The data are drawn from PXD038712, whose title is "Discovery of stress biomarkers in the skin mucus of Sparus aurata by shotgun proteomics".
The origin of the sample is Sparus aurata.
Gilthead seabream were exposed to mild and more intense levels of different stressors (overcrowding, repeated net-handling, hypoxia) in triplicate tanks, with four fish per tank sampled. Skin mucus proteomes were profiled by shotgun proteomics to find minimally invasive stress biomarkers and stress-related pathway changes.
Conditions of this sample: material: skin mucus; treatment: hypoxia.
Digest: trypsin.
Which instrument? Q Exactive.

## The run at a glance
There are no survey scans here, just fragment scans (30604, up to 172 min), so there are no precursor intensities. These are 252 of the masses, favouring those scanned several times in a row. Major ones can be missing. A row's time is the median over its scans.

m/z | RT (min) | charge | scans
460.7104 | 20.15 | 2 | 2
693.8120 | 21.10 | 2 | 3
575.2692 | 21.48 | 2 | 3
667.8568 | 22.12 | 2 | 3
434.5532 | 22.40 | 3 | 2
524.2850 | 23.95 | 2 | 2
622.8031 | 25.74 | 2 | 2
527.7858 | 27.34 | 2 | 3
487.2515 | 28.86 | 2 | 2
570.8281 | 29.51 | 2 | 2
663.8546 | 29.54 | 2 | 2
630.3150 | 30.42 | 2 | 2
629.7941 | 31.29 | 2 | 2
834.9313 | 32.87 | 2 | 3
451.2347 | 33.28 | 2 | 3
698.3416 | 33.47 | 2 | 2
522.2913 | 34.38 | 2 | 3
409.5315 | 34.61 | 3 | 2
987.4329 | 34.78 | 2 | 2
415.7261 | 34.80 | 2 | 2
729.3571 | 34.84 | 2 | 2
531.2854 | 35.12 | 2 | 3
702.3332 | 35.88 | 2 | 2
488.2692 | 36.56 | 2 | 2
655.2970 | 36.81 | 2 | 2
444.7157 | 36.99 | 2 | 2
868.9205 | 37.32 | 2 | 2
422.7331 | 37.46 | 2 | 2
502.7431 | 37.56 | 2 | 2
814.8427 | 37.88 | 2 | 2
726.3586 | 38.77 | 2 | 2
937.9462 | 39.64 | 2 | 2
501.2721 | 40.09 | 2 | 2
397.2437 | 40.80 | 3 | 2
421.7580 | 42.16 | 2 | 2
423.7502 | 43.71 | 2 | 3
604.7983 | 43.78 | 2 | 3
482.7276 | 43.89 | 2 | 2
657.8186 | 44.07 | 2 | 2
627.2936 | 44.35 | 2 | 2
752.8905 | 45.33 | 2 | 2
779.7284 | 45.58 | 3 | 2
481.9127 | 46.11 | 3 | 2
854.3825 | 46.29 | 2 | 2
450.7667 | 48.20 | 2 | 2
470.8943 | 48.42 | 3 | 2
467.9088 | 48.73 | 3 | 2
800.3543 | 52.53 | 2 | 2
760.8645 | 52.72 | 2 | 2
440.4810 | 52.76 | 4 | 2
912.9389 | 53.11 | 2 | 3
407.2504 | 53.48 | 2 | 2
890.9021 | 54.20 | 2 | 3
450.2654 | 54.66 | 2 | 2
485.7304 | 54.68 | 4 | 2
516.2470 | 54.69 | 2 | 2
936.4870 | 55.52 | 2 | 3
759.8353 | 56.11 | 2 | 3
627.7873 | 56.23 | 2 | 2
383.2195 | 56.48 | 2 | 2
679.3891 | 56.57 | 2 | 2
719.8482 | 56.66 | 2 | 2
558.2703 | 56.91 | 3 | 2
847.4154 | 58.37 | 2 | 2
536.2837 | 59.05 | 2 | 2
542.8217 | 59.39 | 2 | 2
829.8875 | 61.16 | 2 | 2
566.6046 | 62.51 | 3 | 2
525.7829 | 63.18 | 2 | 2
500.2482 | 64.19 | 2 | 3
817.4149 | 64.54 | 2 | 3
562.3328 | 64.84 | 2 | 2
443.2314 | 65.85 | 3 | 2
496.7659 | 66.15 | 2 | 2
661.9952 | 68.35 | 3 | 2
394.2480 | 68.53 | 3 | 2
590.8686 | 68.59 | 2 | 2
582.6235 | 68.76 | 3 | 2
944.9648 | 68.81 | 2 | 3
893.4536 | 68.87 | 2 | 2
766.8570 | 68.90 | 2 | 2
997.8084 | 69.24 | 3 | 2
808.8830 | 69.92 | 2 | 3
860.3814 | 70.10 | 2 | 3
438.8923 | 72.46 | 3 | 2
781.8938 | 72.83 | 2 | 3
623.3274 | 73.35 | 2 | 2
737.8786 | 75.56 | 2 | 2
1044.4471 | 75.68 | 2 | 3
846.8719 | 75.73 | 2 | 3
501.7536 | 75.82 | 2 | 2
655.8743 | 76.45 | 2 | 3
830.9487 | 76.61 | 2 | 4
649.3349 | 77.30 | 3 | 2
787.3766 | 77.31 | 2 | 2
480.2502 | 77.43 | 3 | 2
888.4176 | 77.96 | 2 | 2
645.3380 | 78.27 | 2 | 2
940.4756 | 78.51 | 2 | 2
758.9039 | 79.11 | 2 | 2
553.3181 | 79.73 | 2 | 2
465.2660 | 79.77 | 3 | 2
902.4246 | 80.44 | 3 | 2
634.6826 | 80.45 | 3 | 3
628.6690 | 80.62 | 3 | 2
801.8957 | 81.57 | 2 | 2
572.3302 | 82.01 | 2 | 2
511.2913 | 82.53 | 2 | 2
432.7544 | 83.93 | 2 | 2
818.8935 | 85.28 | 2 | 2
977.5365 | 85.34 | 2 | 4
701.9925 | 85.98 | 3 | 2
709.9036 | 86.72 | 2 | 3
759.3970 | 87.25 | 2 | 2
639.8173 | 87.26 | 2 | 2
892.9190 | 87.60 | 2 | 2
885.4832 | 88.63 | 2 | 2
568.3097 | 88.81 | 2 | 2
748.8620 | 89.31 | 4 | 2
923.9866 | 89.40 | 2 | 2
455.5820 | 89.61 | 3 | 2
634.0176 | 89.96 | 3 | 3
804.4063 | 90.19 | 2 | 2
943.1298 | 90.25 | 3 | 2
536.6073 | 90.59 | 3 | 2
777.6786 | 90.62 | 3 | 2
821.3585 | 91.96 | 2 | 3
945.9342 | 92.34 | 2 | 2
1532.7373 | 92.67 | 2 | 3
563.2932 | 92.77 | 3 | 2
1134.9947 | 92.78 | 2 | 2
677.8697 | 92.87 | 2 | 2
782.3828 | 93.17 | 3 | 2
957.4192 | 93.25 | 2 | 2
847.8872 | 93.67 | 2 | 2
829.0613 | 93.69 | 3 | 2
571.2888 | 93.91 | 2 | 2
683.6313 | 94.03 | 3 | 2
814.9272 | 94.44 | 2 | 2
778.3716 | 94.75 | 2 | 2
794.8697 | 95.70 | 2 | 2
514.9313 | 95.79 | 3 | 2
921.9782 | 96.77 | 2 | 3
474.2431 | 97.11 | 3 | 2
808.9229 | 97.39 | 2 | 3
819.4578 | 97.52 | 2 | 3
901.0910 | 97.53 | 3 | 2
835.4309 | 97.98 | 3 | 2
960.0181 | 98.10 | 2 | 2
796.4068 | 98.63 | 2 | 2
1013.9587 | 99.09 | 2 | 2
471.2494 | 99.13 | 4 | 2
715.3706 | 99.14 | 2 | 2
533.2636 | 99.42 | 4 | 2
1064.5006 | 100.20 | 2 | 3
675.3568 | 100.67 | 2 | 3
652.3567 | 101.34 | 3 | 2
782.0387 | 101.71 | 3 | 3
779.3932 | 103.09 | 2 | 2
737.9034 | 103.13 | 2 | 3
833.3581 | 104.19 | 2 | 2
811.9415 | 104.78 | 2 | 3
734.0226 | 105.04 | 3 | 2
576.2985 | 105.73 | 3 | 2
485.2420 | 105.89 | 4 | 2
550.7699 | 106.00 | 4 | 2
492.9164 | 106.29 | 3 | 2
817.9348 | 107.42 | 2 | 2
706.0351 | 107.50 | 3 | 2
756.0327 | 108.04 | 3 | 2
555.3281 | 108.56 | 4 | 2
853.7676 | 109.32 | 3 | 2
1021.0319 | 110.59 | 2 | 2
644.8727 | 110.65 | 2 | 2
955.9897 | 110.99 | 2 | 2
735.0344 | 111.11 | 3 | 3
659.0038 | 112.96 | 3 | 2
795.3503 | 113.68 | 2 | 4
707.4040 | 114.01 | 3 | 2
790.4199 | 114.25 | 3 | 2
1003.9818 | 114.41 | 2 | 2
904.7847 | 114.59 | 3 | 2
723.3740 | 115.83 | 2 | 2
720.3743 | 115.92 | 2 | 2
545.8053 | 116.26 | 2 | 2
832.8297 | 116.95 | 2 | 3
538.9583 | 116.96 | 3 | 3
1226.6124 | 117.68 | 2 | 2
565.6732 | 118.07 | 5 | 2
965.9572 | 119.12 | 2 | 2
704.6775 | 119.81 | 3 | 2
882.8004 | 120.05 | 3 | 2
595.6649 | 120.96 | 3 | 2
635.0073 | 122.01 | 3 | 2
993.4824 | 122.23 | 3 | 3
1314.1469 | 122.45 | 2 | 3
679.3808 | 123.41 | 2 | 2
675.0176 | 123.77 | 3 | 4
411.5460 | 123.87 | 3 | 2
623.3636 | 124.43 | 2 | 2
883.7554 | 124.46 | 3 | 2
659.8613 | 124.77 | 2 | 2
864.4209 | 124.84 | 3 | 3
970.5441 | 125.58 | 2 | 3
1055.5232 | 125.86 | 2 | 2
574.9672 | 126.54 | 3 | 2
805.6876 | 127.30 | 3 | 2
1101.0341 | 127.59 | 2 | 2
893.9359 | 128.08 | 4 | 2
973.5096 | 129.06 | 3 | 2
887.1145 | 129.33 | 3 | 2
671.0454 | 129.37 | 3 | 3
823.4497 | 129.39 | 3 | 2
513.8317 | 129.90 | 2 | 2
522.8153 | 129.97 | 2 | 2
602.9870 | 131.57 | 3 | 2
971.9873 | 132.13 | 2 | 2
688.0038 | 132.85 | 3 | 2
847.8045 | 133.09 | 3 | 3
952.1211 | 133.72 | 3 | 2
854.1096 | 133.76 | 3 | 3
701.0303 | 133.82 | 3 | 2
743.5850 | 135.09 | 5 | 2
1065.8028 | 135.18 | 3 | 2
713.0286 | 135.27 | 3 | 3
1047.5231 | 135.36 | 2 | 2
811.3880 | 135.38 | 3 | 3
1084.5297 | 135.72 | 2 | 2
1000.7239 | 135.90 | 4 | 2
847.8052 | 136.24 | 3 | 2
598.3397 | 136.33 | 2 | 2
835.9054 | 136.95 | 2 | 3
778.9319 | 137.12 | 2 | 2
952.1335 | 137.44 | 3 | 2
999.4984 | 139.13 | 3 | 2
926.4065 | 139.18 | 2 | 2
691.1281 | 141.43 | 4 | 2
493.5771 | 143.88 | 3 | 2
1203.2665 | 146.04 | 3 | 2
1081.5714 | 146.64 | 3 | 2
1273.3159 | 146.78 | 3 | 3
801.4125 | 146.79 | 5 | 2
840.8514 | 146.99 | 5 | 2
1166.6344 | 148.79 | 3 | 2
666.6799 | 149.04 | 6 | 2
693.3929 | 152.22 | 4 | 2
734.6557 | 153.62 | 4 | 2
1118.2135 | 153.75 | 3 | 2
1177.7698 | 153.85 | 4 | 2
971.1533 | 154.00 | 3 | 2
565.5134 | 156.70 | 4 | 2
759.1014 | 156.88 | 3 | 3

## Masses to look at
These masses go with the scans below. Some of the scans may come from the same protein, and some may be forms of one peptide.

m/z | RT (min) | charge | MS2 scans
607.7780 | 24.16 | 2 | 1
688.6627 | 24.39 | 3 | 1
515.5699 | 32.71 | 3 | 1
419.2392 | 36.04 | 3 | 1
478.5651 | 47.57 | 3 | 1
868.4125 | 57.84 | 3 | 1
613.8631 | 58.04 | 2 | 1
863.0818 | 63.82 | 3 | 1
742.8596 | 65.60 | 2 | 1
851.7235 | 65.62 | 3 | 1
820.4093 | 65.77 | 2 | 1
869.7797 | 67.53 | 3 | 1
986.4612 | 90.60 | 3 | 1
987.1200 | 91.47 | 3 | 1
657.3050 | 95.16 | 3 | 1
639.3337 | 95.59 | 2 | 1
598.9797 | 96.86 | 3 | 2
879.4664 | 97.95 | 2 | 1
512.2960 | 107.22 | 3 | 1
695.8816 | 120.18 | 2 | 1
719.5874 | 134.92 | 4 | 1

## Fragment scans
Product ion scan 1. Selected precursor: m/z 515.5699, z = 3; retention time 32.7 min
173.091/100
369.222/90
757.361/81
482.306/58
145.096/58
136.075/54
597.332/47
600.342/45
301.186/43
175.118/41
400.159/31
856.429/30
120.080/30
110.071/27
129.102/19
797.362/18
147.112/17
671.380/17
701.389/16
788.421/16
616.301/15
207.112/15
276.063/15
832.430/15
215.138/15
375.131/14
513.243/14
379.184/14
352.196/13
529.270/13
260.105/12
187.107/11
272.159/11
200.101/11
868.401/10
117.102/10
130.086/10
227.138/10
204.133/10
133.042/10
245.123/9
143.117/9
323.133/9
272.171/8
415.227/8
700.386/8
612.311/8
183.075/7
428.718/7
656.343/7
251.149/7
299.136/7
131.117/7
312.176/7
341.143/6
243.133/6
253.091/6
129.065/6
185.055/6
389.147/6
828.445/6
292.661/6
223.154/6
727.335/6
Fragment annotation:
110.071	Imm-H
120.080	Imm-F
129.102	y1-H2O
130.086	y1-NH3
147.112	y1
187.107	y2-NH3
204.133	y2
301.186	y3
400.159	b3
415.227	y4
513.243	b4
529.270	y5
612.311	b5
616.301	y6
727.335	b6
Sequence: FDHIVDDSSNNPGK, 99%
From: Hexokinase-2 (hk2, A0A671Y8X4)
Looks chimeric with: TAVC(cam)DIPPR [z=2] - b2 173.091, y1 175.118, b3 272.159, y2 272.171, y3 369.222, y4 482.306, y5 597.332, y6 757.361, y7 856.429

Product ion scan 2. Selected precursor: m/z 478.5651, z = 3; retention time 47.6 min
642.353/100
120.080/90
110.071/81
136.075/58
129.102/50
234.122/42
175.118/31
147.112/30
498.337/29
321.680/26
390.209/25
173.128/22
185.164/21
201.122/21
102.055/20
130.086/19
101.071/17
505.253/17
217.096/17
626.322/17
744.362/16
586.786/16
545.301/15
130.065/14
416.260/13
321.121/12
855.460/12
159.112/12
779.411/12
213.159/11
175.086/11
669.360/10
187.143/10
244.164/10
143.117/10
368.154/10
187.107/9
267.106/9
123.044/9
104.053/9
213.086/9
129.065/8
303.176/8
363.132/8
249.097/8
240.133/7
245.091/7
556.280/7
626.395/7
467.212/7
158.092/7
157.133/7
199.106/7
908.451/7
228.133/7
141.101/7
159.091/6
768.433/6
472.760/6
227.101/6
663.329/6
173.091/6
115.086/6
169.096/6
Fragment annotation:
101.071	Imm-Q
102.055	Imm-E
110.071	Imm-H
120.080	Imm-F
136.075	Imm-Y
158.092	y1-NH3
175.118	y1
199.106	internal-PE-CO
227.101	internal-PE
234.122	a2
245.091	b2-NH3
249.097	internal-EH-H2O
267.106	internal-EH
303.176	y2
321.680	y5++
368.154	internal-TEH
390.209	y6++
416.260	y3
505.253	y8++
545.301	y4
586.786	y9++
642.353	y5
779.411	y6
908.451	y7
Sequence: NFYTEHPEIQR, 99%
From: RNA helicase (DDX17, A0A671XFG0)

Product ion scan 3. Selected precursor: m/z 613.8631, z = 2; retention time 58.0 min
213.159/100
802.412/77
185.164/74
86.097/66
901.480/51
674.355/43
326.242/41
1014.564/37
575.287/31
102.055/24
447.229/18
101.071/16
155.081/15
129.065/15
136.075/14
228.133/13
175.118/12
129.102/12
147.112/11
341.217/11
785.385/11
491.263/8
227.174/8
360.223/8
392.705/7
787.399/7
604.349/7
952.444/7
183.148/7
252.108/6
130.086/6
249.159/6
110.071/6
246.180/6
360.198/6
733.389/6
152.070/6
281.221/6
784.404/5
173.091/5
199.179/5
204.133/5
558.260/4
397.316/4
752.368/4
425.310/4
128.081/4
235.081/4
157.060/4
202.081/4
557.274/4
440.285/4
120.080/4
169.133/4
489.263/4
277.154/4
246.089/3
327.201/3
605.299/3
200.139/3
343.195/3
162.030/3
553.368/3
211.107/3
Fragment annotation:
86.097	Imm-L/I
101.071	Imm-Q
175.118	y1
185.164	a2
199.179	internal-LL-CO
200.139	internal-VQ-CO
213.159	b2
227.174	internal-LL
228.133	internal-VQ
326.242	b3
327.201	internal-VQV
341.217	internal-LVQ
360.198	y3
392.705	y7-H2O++
397.316	a4
425.310	b4
440.285	internal-LVQV
447.229	y4
553.368	b5
557.274	y5-H2O
558.260	y5-NH3
575.287	y5
674.355	y6
784.404	y7-H2O
785.385	y7-NH3
802.412	y7
901.480	y8
1014.564	y9
Sequence: VLLVQVQSGQR, 99%
From: Hexokinase-2 (hk2, A0A671Y8X4)

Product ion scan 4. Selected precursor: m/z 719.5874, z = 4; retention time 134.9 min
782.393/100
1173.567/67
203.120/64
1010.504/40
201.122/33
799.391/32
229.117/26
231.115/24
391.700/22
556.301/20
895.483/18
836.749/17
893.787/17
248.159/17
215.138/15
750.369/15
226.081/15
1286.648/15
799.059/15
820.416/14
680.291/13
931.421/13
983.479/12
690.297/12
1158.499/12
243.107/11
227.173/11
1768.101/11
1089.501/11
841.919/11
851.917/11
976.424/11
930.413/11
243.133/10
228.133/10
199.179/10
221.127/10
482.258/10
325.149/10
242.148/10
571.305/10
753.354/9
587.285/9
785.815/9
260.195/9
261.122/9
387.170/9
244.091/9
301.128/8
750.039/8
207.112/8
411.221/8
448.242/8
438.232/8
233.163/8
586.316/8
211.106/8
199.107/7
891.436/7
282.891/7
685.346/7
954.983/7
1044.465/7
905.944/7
Fragment annotation:
203.120	a2
226.081	internal-EN-H2O
229.117	y5+++
231.115	b2
242.148	internal-QI
243.107	internal-NQ
244.091	internal-EN
391.700	y6++
448.242	y7++
556.301	y4
587.285	y9++
685.346	y5
782.393	y6
895.483	y7
1010.504	y8
1173.567	y9
1286.648	y10
Sequence: VMADGEQKVEMENQIYDIPEHLMR, 90%
From: Hexokinase-2 (hk2, A0A671Y8X4)
Looks chimeric with: VTEQLIEAINNGDFEAYTK [z=3] - b2 201.122, y2 248.159, y3 411.221, y4 482.258, b5 571.305, y8 930.413, y10 1158.499

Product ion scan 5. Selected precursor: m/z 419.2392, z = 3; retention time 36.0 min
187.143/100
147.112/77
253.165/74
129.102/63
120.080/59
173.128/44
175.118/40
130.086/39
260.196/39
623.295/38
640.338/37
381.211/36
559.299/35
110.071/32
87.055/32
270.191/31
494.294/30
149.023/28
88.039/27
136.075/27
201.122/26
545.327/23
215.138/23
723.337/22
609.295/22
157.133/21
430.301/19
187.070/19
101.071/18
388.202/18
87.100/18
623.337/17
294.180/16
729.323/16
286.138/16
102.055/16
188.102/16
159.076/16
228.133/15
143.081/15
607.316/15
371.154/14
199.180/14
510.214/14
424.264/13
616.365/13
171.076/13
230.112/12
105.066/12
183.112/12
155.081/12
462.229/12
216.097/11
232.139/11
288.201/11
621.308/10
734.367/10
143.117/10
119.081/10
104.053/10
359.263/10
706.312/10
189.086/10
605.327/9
Fragment annotation:
88.039	Imm-D
129.102	y1-H2O
130.086	y1-NH3
147.112	y1
175.118	b3-H2O++
253.165	b2-NH3
260.196	y2
270.191	b2
286.138	internal-DAV
359.263	y3
371.154	internal-PGTD
424.264	b4
430.301	y4
545.327	y5
616.365	y6
640.338	b6
Sequence: LRPGTDADAVIK, 99%
From: peptidylprolyl isomerase (FKBP10, A0A671XTI6)

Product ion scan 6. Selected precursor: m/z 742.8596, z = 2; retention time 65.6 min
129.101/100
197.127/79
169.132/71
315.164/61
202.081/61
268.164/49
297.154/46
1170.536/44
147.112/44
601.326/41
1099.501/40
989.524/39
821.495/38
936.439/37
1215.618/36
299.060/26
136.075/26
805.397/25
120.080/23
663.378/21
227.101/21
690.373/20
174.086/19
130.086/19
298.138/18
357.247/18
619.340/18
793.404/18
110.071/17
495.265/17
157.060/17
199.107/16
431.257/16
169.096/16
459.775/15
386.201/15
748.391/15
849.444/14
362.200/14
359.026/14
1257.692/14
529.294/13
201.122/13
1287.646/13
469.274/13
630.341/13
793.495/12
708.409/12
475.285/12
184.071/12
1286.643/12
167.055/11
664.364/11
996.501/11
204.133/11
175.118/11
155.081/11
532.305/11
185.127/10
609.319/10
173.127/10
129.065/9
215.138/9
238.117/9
Fragment annotation:
129.101	y1-H2O
130.086	y1-NH3
136.075	Imm-Y
147.112	y1
174.086	a2
184.071	b2-H2O
202.081	b2
297.154	b3-H2O
298.138	b3-NH3
315.164	b3
386.201	b4
431.257	y4
532.305	y5
601.326	y6-H2O
619.340	y6
690.373	y7
805.397	y8
936.439	y9
1099.501	y10
1170.536	y11
Sequence: NSIAYMDASTGNLK, 99%
From: Collagen, type I, alpha 1b (COL1A1, A0A671YFV1)
Looks chimeric with: ARPVGGGLLPPPPGAK [z=2] - y5 469.274, y7 663.378, b8 708.409, b9 821.495

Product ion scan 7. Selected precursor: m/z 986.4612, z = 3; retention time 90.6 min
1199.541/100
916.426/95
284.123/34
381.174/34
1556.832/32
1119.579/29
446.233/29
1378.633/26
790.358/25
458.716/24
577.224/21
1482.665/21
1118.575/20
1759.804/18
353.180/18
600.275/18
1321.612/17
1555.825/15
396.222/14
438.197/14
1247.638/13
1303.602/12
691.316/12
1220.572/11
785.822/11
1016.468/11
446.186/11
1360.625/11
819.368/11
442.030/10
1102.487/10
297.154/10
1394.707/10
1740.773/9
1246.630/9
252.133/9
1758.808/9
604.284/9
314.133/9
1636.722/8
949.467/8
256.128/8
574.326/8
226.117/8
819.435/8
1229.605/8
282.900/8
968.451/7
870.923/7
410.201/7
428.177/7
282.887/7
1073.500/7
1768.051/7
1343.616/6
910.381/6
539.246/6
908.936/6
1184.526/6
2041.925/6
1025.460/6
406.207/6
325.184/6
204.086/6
Fragment annotation:
226.117	internal-PQ
252.133	b3
256.128	internal-TGP
284.123	internal-PGE
353.180	internal-TGPP
381.174	internal-PPGE
406.207	b5
438.197	internal-PGEPG
458.716	y10++
600.275	y13++
604.284	y6
691.316	y7
790.358	y17++
819.368	y9
916.426	y10
1016.468	b12
1073.500	b13
1102.487	y12
1199.541	y13
1220.572	b14
1303.602	b15-H2O
1321.612	b15
1360.625	b16-H2O
1378.633	b16
1482.665	y16
1636.722	y18
1758.808	b20
2041.925	b23
Sequence: GPPGPPGSSGPQGFTGPPGEPGEPGASGPMGSR, 90%
From: Collagen, type I, alpha 1b (COL1A1, A0A671YFV1)

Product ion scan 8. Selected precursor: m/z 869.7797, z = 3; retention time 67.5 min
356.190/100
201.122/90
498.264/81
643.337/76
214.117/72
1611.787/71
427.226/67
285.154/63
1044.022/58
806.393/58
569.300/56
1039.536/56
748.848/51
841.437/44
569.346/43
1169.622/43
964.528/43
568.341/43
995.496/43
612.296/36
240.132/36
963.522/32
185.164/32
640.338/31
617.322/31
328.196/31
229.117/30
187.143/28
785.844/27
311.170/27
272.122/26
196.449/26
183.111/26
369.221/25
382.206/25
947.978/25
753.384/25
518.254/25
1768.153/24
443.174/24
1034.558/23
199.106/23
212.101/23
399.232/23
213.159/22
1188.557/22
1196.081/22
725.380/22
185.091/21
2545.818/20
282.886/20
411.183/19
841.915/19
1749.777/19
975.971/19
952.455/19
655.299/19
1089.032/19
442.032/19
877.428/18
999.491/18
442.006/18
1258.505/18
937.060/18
Fragment annotation: no assignments
Sequence: unassigned

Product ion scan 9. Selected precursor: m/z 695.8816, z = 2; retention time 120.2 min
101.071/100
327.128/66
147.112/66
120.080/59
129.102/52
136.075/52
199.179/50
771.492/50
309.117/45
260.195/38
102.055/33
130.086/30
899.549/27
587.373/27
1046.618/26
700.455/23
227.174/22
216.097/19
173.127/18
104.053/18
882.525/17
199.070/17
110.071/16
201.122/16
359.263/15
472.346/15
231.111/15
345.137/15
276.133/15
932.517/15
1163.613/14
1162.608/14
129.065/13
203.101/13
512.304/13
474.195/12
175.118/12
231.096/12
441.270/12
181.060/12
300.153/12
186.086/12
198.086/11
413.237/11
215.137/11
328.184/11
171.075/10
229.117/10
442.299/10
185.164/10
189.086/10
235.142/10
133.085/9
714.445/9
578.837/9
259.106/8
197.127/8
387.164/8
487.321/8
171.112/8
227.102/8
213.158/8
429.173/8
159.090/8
Fragment annotation:
101.071	Imm-Q
102.055	a1
120.080	Imm-F
129.102	y1-H2O
130.086	y1-NH3
147.112	y1
185.164	internal-LV-CO
189.086	a2
198.086	internal-SQ-H2O
199.070	b2-H2O
201.122	internal-ID-CO
213.158	internal-LV
216.097	internal-SQ
229.117	internal-ID
260.195	y2
276.133	internal-QF
300.153	internal-AID
327.128	b3-H2O
328.184	internal-DLV
345.137	b3
359.263	y3
413.237	internal-AIDL
441.270	y8-H2O++
472.346	y4
474.195	b4-H2O
578.837	y10-H2O++
587.373	y5
700.455	y6
771.492	y7
882.525	y8-NH3
899.549	y8
1046.618	y9
Sequence: ESQFQAIDLVIK, 99%
From: Aldo-keto reductase family 7, member A3 (aflatoxin aldehyde reductase) (AKR7L, A0A671VY32)

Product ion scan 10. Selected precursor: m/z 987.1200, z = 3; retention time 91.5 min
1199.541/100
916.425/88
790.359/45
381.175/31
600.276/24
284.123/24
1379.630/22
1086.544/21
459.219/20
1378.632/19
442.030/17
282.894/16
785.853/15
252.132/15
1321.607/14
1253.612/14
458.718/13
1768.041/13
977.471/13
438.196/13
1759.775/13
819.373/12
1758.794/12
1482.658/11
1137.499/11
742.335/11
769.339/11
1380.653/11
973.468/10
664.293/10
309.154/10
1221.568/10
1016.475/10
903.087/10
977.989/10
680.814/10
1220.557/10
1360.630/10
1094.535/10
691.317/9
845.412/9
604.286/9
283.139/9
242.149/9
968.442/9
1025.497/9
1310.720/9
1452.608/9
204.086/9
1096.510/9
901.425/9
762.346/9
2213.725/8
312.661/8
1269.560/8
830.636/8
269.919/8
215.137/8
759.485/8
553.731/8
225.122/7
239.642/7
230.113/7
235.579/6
Fragment annotation:
252.132	b3
283.139	internal-GPQ
284.123	internal-PGE
309.154	b4
381.175	internal-PPGE
438.196	internal-PGEPG
458.718	y10++
459.219	y10++ iso1
600.276	y13++
604.286	y6
691.317	y7
762.346	y8
790.359	y17++
819.373	y9
916.425	y10
1016.475	b12
1199.541	y13
1220.557	b14
1221.568	b14 iso1
1321.607	b15
1360.630	b16-H2O
1378.632	b16
1379.630	b16 iso1
1482.658	y16
1758.794	b20
Sequence: GPPGPPGSSGPQGFTGPPGEPGEPGASGPMGSR picked at isotope +2, 90%
From: Collagen, type I, alpha 1b (COL1A1, A0A671YFV1)

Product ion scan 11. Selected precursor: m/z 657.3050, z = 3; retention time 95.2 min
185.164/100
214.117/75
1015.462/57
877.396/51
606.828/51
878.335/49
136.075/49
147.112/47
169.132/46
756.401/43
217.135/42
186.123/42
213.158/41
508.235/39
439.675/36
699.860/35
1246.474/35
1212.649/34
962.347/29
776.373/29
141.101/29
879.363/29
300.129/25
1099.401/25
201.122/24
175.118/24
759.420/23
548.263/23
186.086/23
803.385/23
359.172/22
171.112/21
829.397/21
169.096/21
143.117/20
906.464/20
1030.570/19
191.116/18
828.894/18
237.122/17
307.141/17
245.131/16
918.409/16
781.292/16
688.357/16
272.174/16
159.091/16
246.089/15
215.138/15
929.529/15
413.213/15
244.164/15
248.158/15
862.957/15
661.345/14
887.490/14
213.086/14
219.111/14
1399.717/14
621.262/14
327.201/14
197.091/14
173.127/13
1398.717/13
Fragment annotation:
147.112	y1
185.164	a2
213.158	b2
307.141	y2
962.347	y7
1099.401	y8
1246.474	y9
Sequence: LVANNLVFHSTC(cam)FC(cam)C(cam)K, 90%
From: LIM domain containing 2 (limd2, A0A671YDK1)
Looks chimeric with: IMNVIGEPIDERGPISTK [z=3] - b2 245.131, y2 248.158, b3 359.172, y8 887.490, y11 1212.649, y13 1398.717

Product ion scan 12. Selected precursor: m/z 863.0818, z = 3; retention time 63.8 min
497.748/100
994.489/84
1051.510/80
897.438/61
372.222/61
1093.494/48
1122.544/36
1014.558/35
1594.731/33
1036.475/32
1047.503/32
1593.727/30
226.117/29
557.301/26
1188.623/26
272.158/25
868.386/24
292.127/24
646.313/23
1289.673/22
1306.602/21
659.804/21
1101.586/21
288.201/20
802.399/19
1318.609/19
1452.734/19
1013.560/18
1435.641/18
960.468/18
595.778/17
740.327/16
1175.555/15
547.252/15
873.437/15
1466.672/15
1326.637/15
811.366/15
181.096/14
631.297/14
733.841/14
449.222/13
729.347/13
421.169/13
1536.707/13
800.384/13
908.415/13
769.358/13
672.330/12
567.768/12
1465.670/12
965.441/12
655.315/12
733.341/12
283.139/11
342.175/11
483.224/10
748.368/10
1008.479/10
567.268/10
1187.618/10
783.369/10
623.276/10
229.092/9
Fragment annotation:
226.117	b3
283.139	b4
372.222	y4
449.222	y10++
483.224	b11++
497.748	y11++
547.252	b13++
557.301	y6
595.778	b14++
631.297	b15++
659.804	b16++
672.330	y7
733.341	b17++
733.841	b17++ iso1
740.327	b8
783.369	a9
800.384	y9
811.366	b9
868.386	b10
897.438	y10
965.441	b11
994.489	y11
1008.479	y24-H2O++
1036.475	b12
1051.510	y12
1093.494	b13
1122.544	y13
1318.609	b16
1326.637	y15
1465.670	b17
1466.672	b17 iso1
1536.707	b18
1593.727	b19
1594.731	b19 iso1
Sequence: GAPGDRGEAGPAGPAGFAGPPGADGQPGAK, 99%
From: Collagen, type I, alpha 1b (COL1A1, A0A671YFV1)

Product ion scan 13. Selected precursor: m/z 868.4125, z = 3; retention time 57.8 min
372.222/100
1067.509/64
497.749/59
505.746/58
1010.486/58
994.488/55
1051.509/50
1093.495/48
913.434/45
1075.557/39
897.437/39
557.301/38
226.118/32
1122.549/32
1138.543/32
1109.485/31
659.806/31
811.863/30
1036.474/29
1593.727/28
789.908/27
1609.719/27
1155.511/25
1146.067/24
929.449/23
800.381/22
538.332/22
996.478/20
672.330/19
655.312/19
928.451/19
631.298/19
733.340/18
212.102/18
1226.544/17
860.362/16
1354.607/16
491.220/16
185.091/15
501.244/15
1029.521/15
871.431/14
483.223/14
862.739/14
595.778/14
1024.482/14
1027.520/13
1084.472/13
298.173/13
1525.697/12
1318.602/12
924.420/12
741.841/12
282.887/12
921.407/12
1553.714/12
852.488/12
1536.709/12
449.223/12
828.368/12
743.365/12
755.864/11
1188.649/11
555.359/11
Relative to scan 12, this peptide measures about 15.99 Da heavier. Shared peaks include scan 12's b16++, b17++, b18, b19, y4, y6, y7 and y9. Shifted by that mass, divided by the ion's charge: that scan's y10 to 913.434, y11 to 1010.486, y11++ to 505.746, y12 to 1067.509, y13 to 1138.543.
Fragment annotation:
226.118	b3
372.222	y4
483.223	b11++
501.244	internal-PAGFAG
505.746	y11++
557.301	y6
595.778	b14++
631.298	b15++
659.806	b16++
672.330	y7
733.340	b17++
743.365	y8
755.864	y17++
800.381	y9
862.739	p-NH3+++
913.434	y10
1010.486	y11
1036.474	b12
1067.509	y12
1093.495	b13
1138.543	y13
1318.602	b16
1536.709	b18
1593.727	b19
Sequence: GAPGDRGEAGPAGPAGFAGPP(ox)GADGQPGAK, 55% / GAPGDRGEAGPAGPAGFAGP(ox)PGADGQPGAK, 20% / something else, 25%
The site of the modification is ambiguous.
From: Collagen, type I, alpha 1b (COL1A1, A0A671YFV1), if the peptide is right

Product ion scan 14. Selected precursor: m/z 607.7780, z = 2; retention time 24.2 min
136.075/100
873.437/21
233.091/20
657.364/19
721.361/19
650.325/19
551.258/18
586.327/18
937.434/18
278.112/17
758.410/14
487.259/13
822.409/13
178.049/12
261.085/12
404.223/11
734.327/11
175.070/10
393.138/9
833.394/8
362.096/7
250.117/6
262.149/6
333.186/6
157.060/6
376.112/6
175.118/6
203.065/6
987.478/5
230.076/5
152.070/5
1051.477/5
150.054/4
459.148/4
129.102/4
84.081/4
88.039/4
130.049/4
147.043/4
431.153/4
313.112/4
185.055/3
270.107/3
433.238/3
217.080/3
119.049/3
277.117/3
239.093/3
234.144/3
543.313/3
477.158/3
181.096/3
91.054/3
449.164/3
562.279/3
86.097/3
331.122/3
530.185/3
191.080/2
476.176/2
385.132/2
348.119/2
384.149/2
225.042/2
Fragment annotation:
88.039	Imm-D
136.075	Imm-Y
175.118	y1
217.080	internal-DT
230.076	internal-ND
250.117	a2
261.085	b2-NH3
262.149	y2
278.112	b2
313.112	internal-NDT-H2O
331.122	internal-NDT
333.186	y3
376.112	b3-NH3
393.138	b3
404.223	y4
476.176	b4-H2O
477.158	b4-NH3
487.259	y5-CH4SO
551.258	y5
586.327	y6-CH4SO
650.325	y6
657.364	y7-CH4SO
721.361	y7
758.410	y8-CH4SO
822.409	y8
873.437	y9-CH4SO
937.434	y9
987.478	y10-CH4SO
1051.477	y10
Sequence: YNDTAVM(ox)AASR, 99%
From: Deoxycytidylate deaminase (A0A671XA58)

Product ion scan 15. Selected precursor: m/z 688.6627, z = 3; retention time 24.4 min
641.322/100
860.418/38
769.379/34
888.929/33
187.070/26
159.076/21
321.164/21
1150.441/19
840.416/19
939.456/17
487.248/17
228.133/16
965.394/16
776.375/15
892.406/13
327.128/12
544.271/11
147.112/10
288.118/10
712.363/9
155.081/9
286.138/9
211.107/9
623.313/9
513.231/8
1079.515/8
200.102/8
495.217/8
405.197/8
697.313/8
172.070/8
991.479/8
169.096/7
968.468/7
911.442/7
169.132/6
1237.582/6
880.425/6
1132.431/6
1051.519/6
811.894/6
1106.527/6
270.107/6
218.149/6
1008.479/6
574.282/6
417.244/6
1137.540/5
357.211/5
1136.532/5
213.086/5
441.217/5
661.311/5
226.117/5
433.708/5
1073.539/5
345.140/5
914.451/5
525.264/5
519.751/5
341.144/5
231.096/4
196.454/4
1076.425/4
Fragment annotation:
147.112	y1
155.081	internal-GP
159.076	a2
169.096	internal-PA
187.070	b2
200.102	internal-AGA
213.086	internal-ET-H2O
226.117	internal-GPA
231.096	internal-ET
270.107	b3-H2O
288.118	b3
321.164	y7++
327.128	b4-H2O
341.144	internal-PGGE
345.140	b4
487.248	y5
495.217	b6-H2O
513.231	b6
544.271	y6
623.313	y7-H2O
641.322	y7
712.363	y8
769.379	y9
776.375	y18++
811.894	y19++
840.416	y10
860.418	y20++
888.929	y21++
939.456	y22++
968.468	y12
Sequence: GETGPAGRP(ox)GEAGAAGAPGPGGEK, 55% / something else, 45%
From: Collagen, type I, alpha 1b (COL1A1, A0A671YFV1), if the peptide is right

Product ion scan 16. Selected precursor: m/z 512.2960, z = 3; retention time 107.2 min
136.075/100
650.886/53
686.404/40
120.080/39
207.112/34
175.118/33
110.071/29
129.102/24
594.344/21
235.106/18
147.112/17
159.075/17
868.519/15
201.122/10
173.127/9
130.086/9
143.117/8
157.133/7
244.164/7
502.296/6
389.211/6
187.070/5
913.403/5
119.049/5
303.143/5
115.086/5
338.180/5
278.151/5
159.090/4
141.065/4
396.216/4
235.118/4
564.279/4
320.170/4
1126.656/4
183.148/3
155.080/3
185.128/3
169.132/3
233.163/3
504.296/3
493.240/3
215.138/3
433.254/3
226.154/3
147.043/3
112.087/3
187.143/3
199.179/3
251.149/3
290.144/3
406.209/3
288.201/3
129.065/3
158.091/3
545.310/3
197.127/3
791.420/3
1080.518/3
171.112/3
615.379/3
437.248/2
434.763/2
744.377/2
Fragment annotation:
112.087	Imm-R-NH3
136.075	Imm-Y
155.080	internal-PG
157.133	internal-AI-CO
158.091	y1-NH3
175.118	y1
185.128	internal-AI
207.112	a2
235.106	b2
290.144	y2
320.170	internal-YR
389.211	y3
433.254	internal-IYR
434.763	y8++
493.240	b4-H2O
502.296	y4
504.296	y9-NH3++
594.344	y10++
615.379	y5
650.886	y11++
686.404	y12++
868.519	y8
Sequence: YAIYRPGVLLVDR, 99%
From: Protein HTATIP2 (HTATIP2, A0A671VLP6)

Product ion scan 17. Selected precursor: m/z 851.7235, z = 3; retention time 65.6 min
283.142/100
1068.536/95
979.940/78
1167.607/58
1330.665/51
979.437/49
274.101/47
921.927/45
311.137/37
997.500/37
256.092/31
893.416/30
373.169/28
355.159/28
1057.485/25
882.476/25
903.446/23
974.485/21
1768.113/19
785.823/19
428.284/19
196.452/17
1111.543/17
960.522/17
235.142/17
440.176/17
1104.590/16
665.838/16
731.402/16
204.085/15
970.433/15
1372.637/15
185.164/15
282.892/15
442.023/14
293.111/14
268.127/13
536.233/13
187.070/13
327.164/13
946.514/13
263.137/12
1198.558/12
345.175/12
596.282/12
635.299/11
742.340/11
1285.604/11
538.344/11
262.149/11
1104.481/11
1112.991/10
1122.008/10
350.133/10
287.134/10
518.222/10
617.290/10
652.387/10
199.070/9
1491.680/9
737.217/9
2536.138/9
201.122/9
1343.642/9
Fragment annotation:
262.149	y2
283.142	a2
311.137	b2
350.133	internal-YEG
440.176	b3
731.402	y6
742.340	y14-NH3++
893.416	y17++
903.446	y8
921.927	y18++
970.433	y19-H2O++
974.485	y9
979.437	y19++
979.940	y19++ iso1
1057.485	y21++
1111.543	y10
1112.991	y22-H2O++
1122.008	y22++
1285.604	y12
1372.637	y13
Sequence: FYEGVN(deam)GPSTQSSSHAGDQELVSR, 99%
From: Eukaryotic translation elongation factor 1 delta a (guanine nucleotide exchange protein) (eef1da, A0A671VK25)

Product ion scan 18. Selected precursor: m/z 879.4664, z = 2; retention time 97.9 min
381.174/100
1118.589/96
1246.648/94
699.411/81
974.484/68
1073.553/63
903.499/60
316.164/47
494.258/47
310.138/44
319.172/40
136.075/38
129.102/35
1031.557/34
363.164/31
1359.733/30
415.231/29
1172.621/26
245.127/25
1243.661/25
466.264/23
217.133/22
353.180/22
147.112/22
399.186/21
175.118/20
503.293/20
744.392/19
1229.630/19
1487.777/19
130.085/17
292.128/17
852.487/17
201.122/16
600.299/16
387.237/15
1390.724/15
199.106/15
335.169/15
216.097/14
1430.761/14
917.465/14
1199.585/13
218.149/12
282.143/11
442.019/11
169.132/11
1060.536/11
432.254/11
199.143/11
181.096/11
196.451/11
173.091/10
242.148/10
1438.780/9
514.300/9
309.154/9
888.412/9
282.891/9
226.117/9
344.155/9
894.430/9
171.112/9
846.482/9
Fragment annotation:
171.112	internal-VA
173.091	internal-TA
175.118	y1
199.106	a2
201.122	internal-LS
216.097	internal-QS
217.133	internal-FP-CO
242.148	internal-IQ
245.127	internal-FP
310.138	b3-H2O
319.172	y3
344.155	internal-QSQ
381.174	b4-H2O
399.186	b4
415.231	y4-NH3
432.254	y4
494.258	b5-H2O
503.293	y5
699.411	y7
846.482	y8
894.430	b9-H2O
903.499	y9
1031.557	y10
1118.589	y11
1229.630	y12-NH3
1246.648	y12
1359.733	y13
1430.761	y14
Sequence: EPTAIQSQGFPVALSGR, 99%
From: RNA helicase (DDX17, A0A671XFG0)

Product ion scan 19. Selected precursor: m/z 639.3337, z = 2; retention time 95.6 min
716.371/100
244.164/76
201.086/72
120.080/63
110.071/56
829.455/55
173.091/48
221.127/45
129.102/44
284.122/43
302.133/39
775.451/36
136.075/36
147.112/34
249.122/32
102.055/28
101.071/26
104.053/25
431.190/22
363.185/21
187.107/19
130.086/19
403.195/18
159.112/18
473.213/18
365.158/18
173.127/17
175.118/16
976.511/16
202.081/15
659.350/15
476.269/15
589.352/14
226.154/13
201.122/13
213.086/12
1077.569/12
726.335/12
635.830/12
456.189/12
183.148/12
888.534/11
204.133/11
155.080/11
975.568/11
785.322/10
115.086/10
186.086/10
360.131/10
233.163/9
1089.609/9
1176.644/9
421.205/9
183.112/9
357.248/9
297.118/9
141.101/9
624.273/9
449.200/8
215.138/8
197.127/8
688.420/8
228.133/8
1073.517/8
Fragment annotation:
102.055	Imm-E
104.053	Imm-M
120.080	Imm-F
129.102	y1-H2O
130.086	y1-NH3
147.112	y1
173.091	a2
201.086	b2
221.127	internal-TF-CO
226.154	y2-H2O
228.133	internal-NL
244.164	y2
249.122	internal-TF
284.122	b3-H2O
302.133	b3
357.248	y3
360.131	internal-GGMN
421.205	a4
431.190	b4-H2O
449.200	b4
659.350	y6
716.371	y7
829.455	y8
1077.569	y10
Sequence: AETFIGGMNLPK, 99%
From: a variant or close relative of Aldo-keto reductase family 7, member A3 (aflatoxin aldehyde reductase) (AKR7L, A0A671VY32)

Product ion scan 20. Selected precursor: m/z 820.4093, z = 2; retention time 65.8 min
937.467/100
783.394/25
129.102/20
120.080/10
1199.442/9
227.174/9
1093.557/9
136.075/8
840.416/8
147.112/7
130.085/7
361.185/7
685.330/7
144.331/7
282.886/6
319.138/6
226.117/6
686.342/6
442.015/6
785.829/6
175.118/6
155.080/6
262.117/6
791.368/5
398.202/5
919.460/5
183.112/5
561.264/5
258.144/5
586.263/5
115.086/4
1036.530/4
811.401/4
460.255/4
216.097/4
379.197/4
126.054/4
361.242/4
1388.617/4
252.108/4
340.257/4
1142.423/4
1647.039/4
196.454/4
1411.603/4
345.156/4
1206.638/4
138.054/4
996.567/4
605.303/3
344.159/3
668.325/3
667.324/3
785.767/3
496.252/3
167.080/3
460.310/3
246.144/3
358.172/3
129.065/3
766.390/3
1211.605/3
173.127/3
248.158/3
Fragment annotation:
129.065	internal-GA
129.102	y1-H2O
130.085	y1-NH3
147.112	y1
155.080	internal-PG
226.117	internal-PGA
258.144	y2-H2O
262.117	a3
586.263	b7-H2O
668.325	y7-H2O
685.330	b8-H2O
686.342	y7
783.394	y8
811.401	p-H2O++
840.416	y9
919.460	y10-H2O
937.467	y10
1036.530	y11
1093.557	y12
1206.638	y13
Sequence: GMTGSIGVPGPPGAQGEK, 90%
From: Collagen, type I, alpha 1b (COL1A1, A0A671YFV1)

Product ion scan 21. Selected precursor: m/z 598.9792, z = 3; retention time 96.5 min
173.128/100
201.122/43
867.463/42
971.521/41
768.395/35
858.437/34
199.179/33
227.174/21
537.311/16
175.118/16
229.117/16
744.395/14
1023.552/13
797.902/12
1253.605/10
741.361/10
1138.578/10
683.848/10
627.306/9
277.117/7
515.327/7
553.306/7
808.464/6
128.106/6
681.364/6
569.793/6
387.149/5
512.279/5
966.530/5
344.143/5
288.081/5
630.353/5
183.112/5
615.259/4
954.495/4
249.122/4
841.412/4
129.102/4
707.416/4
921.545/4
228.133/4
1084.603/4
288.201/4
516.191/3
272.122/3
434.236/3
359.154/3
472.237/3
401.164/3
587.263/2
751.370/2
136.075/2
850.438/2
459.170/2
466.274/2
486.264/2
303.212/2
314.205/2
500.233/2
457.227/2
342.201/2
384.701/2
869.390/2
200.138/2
Fragment annotation:
136.075	Imm-Y
173.128	a2
175.118	y1
183.112	b2-H2O
199.179	internal-IL-CO
201.122	b2
227.174	internal-IL
229.117	internal-LD
272.122	internal-DGV
288.081	internal-DDG
303.212	y2
314.205	b3
342.201	internal-ILD
344.143	internal-DLD
384.701	y6++
387.149	internal-DDGV
401.164	internal-LDDG
434.236	y7++
457.227	internal-LDLD
459.170	internal-DLDD
466.274	y3
512.279	y9++
553.306	y4
569.793	y10++
627.306	y11++
681.364	y5
683.848	y12++
741.361	y13++
751.370	y6-NH3
768.395	y6
797.902	y14++
850.438	y7-NH3
867.463	y7
966.530	y8
1023.552	y9
1138.578	y10
1253.605	y11
Sequence: SILDLDDGVVSQSYKR, 75% / something else, 25%

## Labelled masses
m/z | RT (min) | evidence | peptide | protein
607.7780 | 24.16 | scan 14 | YNDTAVM(ox)AASR | Deoxycytidylate deaminase (A0A671XA58)
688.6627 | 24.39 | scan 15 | GETGPAGRP(ox)GEAGAAGAPGPGGEK (uncertain) | COL1A1, if the peptide is right
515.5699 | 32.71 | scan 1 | FDHIVDDSSNNPGK | hk2
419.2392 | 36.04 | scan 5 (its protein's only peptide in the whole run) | LRPGTDADAVIK | FKBP10 (rests on one peptide)
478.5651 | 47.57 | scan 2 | NFYTEHPEIQR | DDX17
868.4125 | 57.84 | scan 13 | GAPGDRGEAGPAGPAGFAGPP(ox)GADGQPGAK (uncertain) | COL1A1, if the peptide is right
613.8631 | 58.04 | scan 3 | VLLVQVQSGQR | hk2
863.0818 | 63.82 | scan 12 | GAPGDRGEAGPAGPAGFAGPPGADGQPGAK | COL1A1
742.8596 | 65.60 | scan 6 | NSIAYMDASTGNLK | COL1A1
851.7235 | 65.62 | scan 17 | FYEGVN(deam)GPSTQSSSHAGDQELVSR | eef1da
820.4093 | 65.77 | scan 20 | GMTGSIGVPGPPGAQGEK | COL1A1
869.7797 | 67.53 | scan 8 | not assigned | -
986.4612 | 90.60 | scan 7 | GPPGPPGSSGPQGFTGPPGEPGEPGASGPMGSR | COL1A1
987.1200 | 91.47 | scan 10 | GPPGPPGSSGPQGFTGPPGEPGEPGASGPMGSR picked at isotope +2 | COL1A1
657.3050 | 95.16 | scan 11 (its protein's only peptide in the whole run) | LVANNLVFHSTC(cam)FC(cam)C(cam)K | limd2 (rests on one peptide)
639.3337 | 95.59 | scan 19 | AETFIGGMNLPK | a variant or close relative of AKR7L
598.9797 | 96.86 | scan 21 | SILDLDDGVVSQSYKR (uncertain) | -
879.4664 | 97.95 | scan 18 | EPTAIQSQGFPVALSGR | DDX17
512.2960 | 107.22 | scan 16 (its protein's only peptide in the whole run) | YAIYRPGVLLVDR | HTATIP2 (rests on one peptide)
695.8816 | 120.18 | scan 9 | ESQFQAIDLVIK | AKR7L
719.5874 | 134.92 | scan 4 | VMADGEQKVEMENQIYDIPEHLMR | hk2

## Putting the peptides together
- Scans 1, 3 and 4: 3 peptides of Hexokinase-2 (hk2, A0A671Y8X4). These scans cover residues 97-120, 542-552 and 727-740 of its 920 residues.
- Scans 2 and 18: 2 peptides of RNA helicase (DDX17, A0A671XFG0). These scans cover residues 59-69 and 118-134 of its 661 residues.
- Scans 6, 7, 10, 12 and 20: 4 peptides of Collagen, type I, alpha 1b (COL1A1, A0A671YFV1). These scans cover residues 172-204, 748-765, 781-810 and 1356-1369 of its 1408 residues. Scans 13 and 15 may belong here too.
- Scans 9 and 19: 2 peptides of Aldo-keto reductase family 7, member A3 (aflatoxin aldehyde reductase) (AKR7L, A0A671VY32) or of its close relatives.